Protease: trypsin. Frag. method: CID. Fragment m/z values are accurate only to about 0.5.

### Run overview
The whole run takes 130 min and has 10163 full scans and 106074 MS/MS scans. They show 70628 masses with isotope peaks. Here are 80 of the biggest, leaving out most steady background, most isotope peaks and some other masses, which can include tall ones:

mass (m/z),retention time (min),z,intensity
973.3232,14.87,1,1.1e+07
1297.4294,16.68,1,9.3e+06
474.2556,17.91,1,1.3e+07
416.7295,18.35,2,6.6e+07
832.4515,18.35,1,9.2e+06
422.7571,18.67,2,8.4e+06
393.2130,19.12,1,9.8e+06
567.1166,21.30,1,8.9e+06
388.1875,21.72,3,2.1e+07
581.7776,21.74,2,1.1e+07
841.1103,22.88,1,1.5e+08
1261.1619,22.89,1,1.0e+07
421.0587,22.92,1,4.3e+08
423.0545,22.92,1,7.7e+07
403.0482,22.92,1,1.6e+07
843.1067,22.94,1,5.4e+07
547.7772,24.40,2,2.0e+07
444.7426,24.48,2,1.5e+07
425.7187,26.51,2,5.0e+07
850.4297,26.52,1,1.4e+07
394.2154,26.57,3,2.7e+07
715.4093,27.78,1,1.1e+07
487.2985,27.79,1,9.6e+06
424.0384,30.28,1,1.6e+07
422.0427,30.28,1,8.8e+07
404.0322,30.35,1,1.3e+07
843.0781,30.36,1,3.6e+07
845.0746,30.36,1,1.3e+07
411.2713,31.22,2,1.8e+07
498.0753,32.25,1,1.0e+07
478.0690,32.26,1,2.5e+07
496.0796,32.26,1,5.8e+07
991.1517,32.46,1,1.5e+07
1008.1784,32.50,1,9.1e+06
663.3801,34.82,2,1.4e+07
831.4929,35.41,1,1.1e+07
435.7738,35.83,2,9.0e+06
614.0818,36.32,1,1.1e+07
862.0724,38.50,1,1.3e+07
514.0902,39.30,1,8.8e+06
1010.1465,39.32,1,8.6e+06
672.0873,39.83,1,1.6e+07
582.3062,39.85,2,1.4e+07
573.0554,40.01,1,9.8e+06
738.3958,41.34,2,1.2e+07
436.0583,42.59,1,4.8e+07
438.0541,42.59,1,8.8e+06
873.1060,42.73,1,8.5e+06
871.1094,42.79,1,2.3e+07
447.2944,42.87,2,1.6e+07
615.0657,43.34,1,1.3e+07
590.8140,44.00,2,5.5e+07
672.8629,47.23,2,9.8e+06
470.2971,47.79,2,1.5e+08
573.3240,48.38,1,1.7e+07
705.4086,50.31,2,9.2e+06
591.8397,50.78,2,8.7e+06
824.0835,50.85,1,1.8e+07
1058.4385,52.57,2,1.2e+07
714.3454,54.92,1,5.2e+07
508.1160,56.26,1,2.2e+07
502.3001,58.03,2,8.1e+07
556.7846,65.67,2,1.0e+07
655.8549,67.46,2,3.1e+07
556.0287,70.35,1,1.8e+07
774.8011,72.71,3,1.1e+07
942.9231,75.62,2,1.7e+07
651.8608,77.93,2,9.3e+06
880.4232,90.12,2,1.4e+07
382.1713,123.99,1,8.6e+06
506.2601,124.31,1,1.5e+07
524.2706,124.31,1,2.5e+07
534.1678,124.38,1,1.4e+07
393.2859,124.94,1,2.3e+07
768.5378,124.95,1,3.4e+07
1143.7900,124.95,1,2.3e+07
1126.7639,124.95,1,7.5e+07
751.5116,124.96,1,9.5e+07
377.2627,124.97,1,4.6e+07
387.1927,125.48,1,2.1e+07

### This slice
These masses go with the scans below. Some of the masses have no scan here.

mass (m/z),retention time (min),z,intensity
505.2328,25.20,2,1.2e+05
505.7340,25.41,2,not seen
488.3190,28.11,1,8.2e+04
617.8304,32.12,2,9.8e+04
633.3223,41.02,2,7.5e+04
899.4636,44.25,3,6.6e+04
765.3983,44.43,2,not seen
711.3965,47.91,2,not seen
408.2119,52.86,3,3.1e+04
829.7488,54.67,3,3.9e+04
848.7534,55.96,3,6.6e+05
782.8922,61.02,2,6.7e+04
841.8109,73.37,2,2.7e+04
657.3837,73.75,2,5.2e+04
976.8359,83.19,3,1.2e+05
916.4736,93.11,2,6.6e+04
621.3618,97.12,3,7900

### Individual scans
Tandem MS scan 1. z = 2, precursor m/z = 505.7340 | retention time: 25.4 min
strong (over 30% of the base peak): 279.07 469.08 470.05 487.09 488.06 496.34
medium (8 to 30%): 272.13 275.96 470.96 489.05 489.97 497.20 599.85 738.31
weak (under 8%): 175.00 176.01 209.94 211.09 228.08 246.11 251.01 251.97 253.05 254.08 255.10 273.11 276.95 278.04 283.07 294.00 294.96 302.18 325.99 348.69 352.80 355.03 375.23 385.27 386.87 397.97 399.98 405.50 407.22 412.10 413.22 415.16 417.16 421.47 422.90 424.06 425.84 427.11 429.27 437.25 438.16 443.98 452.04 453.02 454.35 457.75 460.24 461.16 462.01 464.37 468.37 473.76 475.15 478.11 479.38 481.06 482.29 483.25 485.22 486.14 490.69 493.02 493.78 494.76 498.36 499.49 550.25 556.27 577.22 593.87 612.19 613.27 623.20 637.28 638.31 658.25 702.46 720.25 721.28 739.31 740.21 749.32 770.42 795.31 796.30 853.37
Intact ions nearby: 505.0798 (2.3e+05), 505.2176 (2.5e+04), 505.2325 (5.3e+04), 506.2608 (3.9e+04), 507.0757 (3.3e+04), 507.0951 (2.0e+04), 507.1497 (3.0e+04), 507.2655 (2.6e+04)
Annotation:
- b3 or y2, 272.13
- y4(2+), 275.96
- b5, 460.24
- precursor-H2O(2+), 496.34
- y4, 550.25
- y5, 637.28
- y5 M+1, 638.31
- y6 or b7, 738.31
- y7, 795.31
- y7 M+1, 796.30
Matches:
  VDGTSYDPR at M+1	0.75
  anything else	0.25

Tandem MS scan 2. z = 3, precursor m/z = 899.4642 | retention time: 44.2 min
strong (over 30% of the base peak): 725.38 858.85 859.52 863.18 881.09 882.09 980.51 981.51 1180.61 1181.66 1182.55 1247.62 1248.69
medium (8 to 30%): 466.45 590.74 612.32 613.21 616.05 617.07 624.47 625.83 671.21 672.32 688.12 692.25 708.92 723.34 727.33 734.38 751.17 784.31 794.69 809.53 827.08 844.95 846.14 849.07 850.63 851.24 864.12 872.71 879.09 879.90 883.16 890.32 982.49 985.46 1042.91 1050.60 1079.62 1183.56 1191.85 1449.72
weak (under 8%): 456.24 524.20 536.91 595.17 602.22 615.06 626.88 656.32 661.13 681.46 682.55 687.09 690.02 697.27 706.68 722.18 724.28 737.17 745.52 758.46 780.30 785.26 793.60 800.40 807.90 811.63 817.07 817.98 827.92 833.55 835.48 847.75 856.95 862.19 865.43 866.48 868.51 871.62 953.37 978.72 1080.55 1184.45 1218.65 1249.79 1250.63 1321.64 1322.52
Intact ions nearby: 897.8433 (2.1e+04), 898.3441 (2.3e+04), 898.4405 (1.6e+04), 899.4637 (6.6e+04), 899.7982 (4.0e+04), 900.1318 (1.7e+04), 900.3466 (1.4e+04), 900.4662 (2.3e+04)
Annotation:
- b4, 456.24
- y6, 612.32
- y13(2+), 624.47
- b12(2+), 625.83
- b6, 656.32
- y7-H2O, 723.34
- b14(2+), 725.38
- b7, 727.33
- b16(2+), 809.53
- b17(2+), 858.85
- y9-H2O, 865.43
- y18(2+), 872.71
- b9, 953.37
- b20(2+), 978.72
- y10, 980.51
- y10 M+1, 981.51
- y20(2+), 985.46
- b21(2+), 1042.91
- b10, 1050.60
- y11, 1079.62
- y11 M+1, 1080.55
- b24(2+), 1191.85
- y13, 1247.62
- y13 M+1, 1248.69
- b13, 1321.64
- b13 M+1, 1322.52
- b14, 1449.72
Matches:
  KVEVEAAPEPEAAQPAVPAAEPEAPAK	0.99

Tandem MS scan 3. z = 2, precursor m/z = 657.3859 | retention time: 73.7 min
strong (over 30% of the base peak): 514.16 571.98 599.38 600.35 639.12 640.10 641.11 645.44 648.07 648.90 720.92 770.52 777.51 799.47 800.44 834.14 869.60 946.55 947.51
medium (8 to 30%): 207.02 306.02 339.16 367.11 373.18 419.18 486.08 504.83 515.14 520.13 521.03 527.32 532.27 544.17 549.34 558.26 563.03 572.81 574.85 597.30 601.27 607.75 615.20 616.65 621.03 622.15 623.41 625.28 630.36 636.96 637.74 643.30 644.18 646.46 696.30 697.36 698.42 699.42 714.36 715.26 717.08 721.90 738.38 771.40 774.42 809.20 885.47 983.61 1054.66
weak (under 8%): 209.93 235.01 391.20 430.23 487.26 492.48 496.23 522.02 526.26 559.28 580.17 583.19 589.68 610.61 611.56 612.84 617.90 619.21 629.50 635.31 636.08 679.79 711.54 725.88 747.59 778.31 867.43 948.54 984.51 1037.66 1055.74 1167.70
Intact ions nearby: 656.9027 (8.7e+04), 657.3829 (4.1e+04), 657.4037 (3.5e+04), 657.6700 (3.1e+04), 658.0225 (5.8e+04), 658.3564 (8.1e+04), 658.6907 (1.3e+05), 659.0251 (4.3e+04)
Annotation:
- y3, 373.18
- b4, 430.23
- b6-H2O, 597.30
- b6, 615.20
- precursor-H2O(2+), 648.07
- b7-H2O, 696.30
- b7, 714.36
- b7 M+1, 715.26
- b10-NH3, 1037.66
- b10, 1054.66
- b10 M+1, 1055.74
- b11, 1167.70
Matches:
  LGVC[Carbamidomethyl]ANVLNLLK	0.85
  anything else	0.15

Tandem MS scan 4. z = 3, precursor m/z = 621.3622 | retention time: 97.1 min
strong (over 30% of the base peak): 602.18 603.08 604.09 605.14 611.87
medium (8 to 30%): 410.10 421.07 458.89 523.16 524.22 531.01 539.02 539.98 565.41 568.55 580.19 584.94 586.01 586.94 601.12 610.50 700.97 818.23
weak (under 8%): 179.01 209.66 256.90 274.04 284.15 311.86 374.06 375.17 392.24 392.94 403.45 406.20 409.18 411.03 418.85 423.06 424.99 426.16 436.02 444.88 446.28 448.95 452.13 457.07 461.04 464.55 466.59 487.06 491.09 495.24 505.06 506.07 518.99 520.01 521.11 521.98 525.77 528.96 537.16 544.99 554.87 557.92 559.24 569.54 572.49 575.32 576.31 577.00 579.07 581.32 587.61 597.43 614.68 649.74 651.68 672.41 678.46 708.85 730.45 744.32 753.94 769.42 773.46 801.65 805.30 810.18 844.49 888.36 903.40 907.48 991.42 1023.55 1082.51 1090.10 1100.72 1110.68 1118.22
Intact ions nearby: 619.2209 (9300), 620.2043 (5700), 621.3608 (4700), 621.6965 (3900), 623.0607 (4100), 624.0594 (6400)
Annotation:
- y4, 446.28
- b10(2+), 531.01
- b5, 575.32
- y6, 672.41
- y13(2+), 700.97
- y15(2+), 818.23
Matches:
  LISFNTVVVSELLADIK at M+1	0.55
  anything else	0.45

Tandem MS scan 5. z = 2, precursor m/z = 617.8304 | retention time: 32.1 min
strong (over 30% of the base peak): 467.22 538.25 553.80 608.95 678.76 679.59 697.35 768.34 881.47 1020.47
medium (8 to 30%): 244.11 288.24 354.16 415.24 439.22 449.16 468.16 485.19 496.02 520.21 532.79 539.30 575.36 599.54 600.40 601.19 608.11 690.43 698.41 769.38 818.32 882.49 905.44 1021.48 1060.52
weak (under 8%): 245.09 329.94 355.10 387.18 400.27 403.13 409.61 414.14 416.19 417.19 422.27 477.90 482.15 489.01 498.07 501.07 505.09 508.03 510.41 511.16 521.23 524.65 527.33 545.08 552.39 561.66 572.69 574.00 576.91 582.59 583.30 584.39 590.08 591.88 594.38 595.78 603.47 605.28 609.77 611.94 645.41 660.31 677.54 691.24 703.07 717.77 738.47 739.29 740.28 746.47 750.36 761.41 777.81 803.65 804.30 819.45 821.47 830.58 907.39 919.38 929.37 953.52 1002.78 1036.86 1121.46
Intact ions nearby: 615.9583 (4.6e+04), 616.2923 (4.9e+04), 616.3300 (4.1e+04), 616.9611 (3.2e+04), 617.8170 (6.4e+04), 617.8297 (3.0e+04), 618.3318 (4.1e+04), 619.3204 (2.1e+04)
Annotation:
- b5, 354.16
- y4, 414.14
- a6, 439.22
- b6-H2O, 449.16
- b6, 467.22
- b6 M+1, 468.16
- y5, 485.19
- b7-H2O, 520.21
- b7-H2O M+1, 521.23
- b7, 538.25
- b7 M+1, 539.30
- y12(2+), 553.80
- y6-NH3, 583.30
- precursor-H2O(2+), 608.95
- y7, 697.35
- y7 M+1, 698.41
- y8, 768.34
- y8 M+1, 769.38
- b10, 821.47
- y9, 881.47
- y9 M+1, 882.49
- b13, 1060.52
Matches:
  AGPGAIAPDAPAAR	0.99

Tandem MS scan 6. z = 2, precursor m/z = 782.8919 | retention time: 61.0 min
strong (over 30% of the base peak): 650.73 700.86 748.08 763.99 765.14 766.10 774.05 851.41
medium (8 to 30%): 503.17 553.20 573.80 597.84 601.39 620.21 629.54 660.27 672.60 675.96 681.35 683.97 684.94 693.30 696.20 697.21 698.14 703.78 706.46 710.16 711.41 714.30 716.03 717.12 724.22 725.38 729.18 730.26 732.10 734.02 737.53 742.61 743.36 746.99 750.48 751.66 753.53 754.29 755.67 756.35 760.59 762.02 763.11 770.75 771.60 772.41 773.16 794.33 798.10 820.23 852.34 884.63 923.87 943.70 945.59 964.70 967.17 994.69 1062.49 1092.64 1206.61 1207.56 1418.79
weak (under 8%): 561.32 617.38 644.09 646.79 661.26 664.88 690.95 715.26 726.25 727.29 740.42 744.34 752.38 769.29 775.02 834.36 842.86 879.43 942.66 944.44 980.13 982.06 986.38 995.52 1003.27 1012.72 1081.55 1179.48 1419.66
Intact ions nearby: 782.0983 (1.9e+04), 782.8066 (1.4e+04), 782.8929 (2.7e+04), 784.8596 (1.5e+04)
Annotation:
- y4, 553.20
- b5, 601.39
- y5, 681.35
- b6, 714.30
- b6 M+1, 715.26
- precursor-H2O(2+), 774.05
- y6, 794.33
- y7-NH3, 834.36
- y7, 851.41
- y7 M+1, 852.34
- b8, 884.63
- y8, 964.70
- b9, 1012.72
- y9, 1092.64
- y10, 1206.61
- y10 M+1, 1207.56
- b12, 1418.79
- b12 M+1, 1419.66
Matches:
  NMLNQLGLQNYEK	0.99

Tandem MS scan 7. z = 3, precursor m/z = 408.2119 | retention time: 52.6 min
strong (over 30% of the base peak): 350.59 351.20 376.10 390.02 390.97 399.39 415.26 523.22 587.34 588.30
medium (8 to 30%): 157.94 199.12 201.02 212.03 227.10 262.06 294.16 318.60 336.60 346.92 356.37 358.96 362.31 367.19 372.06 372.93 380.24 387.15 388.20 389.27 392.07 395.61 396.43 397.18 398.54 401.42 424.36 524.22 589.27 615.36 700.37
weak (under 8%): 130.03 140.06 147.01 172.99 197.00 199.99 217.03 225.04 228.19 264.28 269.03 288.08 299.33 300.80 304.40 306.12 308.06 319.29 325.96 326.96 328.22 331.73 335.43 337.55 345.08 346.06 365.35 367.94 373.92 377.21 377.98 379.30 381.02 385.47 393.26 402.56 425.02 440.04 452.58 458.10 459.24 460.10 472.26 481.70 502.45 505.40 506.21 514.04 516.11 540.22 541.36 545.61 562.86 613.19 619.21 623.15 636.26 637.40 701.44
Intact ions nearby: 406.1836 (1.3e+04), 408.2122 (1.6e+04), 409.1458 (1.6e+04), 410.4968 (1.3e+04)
Annotation:
- y1, 147.01
- b5(2+), 294.16
- y5(2+), 318.60
- b6(2+), 350.59
- y3, 376.10
- y3 M+1, 377.21
- b7-H2O(2+), 415.26
- b7(2+), 424.36
- b4, 472.26
- y4, 523.22
- y4 M+1, 524.22
- b5, 587.34
- y5, 636.26
- b6, 700.37
- b6 M+1, 701.44
Matches:
  RAPFDLFDNK	0.98

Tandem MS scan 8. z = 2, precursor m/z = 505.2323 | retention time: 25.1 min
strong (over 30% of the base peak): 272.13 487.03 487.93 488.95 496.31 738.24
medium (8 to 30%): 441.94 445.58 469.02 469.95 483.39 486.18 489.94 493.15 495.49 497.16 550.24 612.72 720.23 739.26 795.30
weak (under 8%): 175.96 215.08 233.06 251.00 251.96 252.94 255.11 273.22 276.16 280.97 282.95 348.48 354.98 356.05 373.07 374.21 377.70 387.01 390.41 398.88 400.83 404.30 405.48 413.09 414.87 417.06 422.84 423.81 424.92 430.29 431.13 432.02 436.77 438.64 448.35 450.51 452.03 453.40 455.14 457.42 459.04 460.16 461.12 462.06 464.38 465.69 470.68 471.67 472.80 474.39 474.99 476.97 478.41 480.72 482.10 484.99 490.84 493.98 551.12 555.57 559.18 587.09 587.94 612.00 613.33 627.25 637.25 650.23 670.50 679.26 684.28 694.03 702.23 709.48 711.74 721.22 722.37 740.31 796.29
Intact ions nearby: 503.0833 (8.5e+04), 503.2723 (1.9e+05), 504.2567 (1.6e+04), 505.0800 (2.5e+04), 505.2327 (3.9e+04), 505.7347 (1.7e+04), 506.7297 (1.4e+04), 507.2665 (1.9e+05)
Annotation:
- b2, 215.08
- y2 or b3, 272.13
- b4, 373.07
- b5, 460.16
- precursor-H2O(2+), 496.31
- y4, 550.24
- y4 M+1, 551.12
- y5, 637.25
- b7-H2O, 720.23
- b7-H2O M+1, 721.22
- y6 or b7, 738.24
- y7, 795.30
- y7 M+1, 796.29
Matches:
  VDGTSYDPR	0.99

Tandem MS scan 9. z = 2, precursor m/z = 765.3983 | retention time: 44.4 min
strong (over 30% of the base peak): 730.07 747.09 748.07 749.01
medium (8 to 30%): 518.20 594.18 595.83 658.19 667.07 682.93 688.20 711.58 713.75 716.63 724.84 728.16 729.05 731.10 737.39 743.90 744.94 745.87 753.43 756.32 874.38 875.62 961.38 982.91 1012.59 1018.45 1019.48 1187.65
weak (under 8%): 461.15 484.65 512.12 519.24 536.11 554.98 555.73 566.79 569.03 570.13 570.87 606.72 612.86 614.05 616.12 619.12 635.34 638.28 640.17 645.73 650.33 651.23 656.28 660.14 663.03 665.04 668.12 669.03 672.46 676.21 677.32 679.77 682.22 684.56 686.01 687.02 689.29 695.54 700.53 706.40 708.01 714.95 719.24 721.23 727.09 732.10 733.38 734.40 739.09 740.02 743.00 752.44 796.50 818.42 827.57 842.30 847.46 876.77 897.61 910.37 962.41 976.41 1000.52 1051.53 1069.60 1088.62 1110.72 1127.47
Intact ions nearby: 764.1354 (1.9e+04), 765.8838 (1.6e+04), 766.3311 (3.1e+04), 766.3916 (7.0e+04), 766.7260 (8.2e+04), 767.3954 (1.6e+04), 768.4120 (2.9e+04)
Annotation:
- y4, 461.15
- y5, 518.20
- y5 M+1, 519.24
- b7-H2O, 638.28
- b7, 656.28
- y7, 688.20
- y7 M+1, 689.29
- precursor-H2O(2+), 756.32
- b9, 842.30
- y9, 874.38
- y10, 961.38
- y10 M+1, 962.41
- b11, 1012.59
- y11, 1018.45
- y11 M+1, 1019.48
- b12-H2O, 1051.53
- b12, 1069.60
Matches:
  LVDAIGSGEGLGSAQR	0.99

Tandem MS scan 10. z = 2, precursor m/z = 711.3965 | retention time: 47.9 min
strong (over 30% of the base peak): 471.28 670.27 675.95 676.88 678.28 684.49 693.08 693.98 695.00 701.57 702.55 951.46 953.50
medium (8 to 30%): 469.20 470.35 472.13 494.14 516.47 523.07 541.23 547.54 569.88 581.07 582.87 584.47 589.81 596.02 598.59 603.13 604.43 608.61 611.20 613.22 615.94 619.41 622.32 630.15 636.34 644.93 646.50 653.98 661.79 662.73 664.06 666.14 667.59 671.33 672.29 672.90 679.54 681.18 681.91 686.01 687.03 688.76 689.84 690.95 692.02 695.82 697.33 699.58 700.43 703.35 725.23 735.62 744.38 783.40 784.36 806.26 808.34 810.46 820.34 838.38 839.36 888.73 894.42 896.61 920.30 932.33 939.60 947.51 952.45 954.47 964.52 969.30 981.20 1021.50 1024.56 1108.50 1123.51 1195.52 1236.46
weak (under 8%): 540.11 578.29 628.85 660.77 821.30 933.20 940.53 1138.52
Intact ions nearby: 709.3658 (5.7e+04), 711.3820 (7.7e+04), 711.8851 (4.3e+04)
Annotation:
- b5, 469.20
- y4, 470.35
- y5, 541.23
- b7-NH3, 622.32
- y6, 670.27
- y6 M+1, 671.33
- y13(2+), 675.95
- precursor-H2O(2+), 702.55
- y7, 783.40
- y7 M+1, 784.36
- y8, 896.61
- y9, 953.50
- y9 M+1, 954.47
- y10, 1024.56
- y11, 1138.52
Matches:
  ALVNAGLIEAASHR	0.99

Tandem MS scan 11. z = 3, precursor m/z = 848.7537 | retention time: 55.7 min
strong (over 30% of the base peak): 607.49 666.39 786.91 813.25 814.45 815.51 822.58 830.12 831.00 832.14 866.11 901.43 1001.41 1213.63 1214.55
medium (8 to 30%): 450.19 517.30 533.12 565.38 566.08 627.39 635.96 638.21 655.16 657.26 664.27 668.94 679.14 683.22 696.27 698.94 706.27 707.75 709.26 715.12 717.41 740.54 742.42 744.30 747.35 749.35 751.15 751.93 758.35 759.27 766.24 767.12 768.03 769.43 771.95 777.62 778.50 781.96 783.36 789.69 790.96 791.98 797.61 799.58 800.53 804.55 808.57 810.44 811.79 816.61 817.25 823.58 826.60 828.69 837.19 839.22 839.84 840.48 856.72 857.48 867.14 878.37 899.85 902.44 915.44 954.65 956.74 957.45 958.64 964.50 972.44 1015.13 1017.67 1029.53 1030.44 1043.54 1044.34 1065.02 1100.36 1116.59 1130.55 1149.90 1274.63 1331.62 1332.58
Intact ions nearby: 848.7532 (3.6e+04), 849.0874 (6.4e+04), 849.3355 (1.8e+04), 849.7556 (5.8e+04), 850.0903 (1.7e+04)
Annotation:
- y5, 517.30
- y13(2+), 607.49
- y14(2+), 635.96
- y15(2+), 664.27
- b14(2+), 666.39
- y16(2+), 707.75
- y7, 717.41
- b6, 747.35
- b16(2+), 758.35
- y18(2+) or b17(2+), 786.91
- y8, 814.45
- b18(2+), 822.58
- b19(2+), 866.11
- y9, 901.43
- y9 M+1, 902.44
- b8, 915.44
- b9 or y10, 972.44
- y11, 1029.53
- y11 M+1, 1030.44
- b10, 1043.54
- b10 M+1, 1044.34
- b23(2+), 1065.02
- y12, 1116.59
- b11, 1130.55
- y13, 1213.63
- y13 M+1, 1214.55
- b13, 1274.63
- b14, 1331.62
- b14 M+1, 1332.58
Matches:
  FTHFVDPAGASSGGPSGASPSLTGLAR	0.99

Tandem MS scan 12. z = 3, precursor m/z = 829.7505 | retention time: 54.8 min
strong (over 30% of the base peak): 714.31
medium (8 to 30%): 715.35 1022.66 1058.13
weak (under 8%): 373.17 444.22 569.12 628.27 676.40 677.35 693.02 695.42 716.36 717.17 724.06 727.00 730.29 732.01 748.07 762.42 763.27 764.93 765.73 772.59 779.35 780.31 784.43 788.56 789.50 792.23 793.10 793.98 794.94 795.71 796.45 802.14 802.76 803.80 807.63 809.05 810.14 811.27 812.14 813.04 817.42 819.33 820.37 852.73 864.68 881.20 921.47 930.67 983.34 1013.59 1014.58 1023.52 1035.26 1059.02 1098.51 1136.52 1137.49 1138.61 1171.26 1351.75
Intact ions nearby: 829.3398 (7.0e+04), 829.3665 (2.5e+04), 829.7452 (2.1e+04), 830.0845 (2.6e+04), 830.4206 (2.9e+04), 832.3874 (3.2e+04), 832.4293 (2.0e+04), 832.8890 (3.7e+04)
Annotation:
- y4, 444.22
- b12(2+), 695.42
- y15(2+), 727.00
- b17-H2O(2+), 921.47
- b17(2+), 930.67
- b19(2+), 1022.66
- b20(2+), 1058.13
- b9, 1136.52
- b9 M+1, 1137.49
Matches:
  MYQRPDMITPGVDAQGVAIAPEK	0.98

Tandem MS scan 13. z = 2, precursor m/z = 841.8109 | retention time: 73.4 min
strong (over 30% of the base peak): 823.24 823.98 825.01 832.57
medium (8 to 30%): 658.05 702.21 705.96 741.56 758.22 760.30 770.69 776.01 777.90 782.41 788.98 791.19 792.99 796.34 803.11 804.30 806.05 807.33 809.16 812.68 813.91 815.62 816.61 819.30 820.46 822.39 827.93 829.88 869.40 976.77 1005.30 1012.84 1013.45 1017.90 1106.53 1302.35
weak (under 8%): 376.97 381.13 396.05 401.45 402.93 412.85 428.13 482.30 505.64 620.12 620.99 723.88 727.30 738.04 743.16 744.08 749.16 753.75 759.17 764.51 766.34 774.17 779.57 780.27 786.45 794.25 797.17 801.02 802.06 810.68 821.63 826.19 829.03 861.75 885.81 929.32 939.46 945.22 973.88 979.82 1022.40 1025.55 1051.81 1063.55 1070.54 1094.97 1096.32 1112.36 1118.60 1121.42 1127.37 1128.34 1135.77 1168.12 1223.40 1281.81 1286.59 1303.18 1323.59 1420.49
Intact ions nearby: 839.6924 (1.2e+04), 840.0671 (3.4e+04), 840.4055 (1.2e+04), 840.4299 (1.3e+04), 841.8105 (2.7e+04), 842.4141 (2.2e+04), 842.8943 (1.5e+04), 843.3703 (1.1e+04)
Annotation: none
Matches: none found

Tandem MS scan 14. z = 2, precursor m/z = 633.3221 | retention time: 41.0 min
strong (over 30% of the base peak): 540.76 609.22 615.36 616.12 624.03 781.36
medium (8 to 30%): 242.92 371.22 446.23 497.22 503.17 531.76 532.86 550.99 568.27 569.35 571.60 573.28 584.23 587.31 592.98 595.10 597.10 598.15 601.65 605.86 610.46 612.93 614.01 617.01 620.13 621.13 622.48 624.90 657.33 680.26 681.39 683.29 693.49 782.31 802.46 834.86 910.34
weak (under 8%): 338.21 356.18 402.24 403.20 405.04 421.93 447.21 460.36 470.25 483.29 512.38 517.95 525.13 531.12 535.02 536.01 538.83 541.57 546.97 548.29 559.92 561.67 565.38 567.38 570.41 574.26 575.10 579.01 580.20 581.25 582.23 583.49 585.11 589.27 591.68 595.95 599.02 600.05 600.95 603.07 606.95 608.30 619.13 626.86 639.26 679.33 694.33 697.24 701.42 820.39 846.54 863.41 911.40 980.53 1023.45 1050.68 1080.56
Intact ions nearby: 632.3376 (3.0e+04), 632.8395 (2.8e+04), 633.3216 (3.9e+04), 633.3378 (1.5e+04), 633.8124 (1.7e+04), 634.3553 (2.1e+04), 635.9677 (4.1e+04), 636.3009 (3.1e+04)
Annotation:
- b2, 242.92
- b3-H2O, 338.21
- b3, 356.18
- y4, 446.23
- y4 M+1, 447.21
- b5-H2O, 568.27
- y5, 609.22
- precursor-H2O(2+), 624.03
- b6-H2O, 639.26
- b6, 657.33
- y6, 680.26
- y6 M+1, 681.39
- y7, 781.36
- y7 M+1, 782.31
- b7, 820.39
- y8, 910.34
- y8 M+1, 911.40
- y9, 1023.45
Matches:
  ELLETAYNNAK	0.99

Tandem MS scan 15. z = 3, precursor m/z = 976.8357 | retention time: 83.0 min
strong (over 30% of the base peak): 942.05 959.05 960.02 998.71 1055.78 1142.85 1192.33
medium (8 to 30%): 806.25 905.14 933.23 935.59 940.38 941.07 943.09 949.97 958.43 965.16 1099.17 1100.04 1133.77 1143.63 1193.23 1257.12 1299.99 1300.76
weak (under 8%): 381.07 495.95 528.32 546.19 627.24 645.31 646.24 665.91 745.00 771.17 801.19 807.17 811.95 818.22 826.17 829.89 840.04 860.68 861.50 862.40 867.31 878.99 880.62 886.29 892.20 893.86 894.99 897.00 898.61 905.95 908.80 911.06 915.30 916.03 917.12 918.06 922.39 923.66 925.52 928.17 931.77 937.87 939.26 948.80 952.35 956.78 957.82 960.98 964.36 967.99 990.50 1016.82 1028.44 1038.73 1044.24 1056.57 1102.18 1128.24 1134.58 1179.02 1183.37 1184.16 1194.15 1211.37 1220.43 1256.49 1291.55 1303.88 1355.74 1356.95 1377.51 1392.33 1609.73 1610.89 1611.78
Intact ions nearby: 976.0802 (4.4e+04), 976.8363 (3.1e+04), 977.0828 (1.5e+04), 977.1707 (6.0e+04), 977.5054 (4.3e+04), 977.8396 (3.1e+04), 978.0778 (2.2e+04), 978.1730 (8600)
Annotation:
- b6, 645.31
- y27(3+), 905.14
- b9, 933.23
- y19-H2O(2+), 941.07
- y19(2+), 949.97
- y20(2+), 998.71
- y21(2+), 1055.78
- y22(2+), 1099.17
- y23-H2O(2+), 1133.77
- y23(2+), 1142.85
- y24(2+) or b23(2+), 1192.33
- y25(2+), 1257.12
- b26(2+) or y26(2+), 1299.99
Matches:
  SEISEVSSNPQGLLLEALHSAGYSGALAK	0.90

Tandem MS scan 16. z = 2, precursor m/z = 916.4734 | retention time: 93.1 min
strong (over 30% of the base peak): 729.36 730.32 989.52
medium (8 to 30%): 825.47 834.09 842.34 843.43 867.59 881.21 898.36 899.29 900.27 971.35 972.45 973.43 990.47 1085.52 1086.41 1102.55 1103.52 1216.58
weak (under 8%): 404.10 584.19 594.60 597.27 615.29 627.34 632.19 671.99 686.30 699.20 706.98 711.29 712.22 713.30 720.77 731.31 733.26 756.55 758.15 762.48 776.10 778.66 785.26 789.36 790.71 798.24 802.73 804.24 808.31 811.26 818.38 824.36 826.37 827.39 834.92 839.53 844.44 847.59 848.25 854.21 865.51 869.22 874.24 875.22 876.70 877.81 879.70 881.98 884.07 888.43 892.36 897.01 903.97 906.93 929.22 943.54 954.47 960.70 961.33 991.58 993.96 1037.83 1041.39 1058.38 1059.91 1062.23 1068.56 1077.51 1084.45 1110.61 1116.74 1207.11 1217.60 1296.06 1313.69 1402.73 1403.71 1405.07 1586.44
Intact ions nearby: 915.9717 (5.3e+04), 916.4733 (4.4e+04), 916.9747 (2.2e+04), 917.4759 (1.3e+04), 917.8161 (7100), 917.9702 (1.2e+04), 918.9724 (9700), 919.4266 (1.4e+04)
Annotation:
- b5-H2O, 597.27
- b6-NH3, 713.30
- y7, 729.36
- y8-H2O, 824.36
- y8-NH3 or b7-H2O, 825.47
- y8, 842.34
- b8-H2O or y9-NH3, 972.45
- y9, 989.52
- b8, 990.47
- b8 M+1, 991.58
- b9-H2O, 1085.52
- b9-H2O M+1, 1086.41
- y10, 1102.55
- b11, 1313.69
Matches:
  EEGLWN[Deamidated]LFIPLDSAAR	0.90

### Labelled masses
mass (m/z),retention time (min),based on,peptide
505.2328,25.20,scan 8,VDGTSYDPR
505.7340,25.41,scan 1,VDGTSYDPR at M+1 (uncertain)
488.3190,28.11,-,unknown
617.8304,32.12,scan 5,AGPGAIAPDAPAAR
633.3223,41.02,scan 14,ELLETAYNNAK
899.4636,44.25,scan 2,KVEVEAAPEPEAAQPAVPAAEPEAPAK
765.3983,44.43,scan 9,LVDAIGSGEGLGSAQR
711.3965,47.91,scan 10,ALVNAGLIEAASHR
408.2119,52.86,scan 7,RAPFDLFDNK
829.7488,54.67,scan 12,MYQRPDMITPGVDAQGVAIAPEK
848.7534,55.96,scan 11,FTHFVDPAGASSGGPSGASPSLTGLAR
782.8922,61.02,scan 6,NMLNQLGLQNYEK
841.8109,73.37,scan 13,unknown
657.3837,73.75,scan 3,LGVC[Carbamidomethyl]ANVLNLLK
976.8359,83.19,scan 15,SEISEVSSNPQGLLLEALHSAGYSGALAK
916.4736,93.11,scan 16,EEGLWN[Deamidated]LFIPLDSAAR
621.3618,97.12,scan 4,LISFNTVVVSELLADIK at M+1 (uncertain)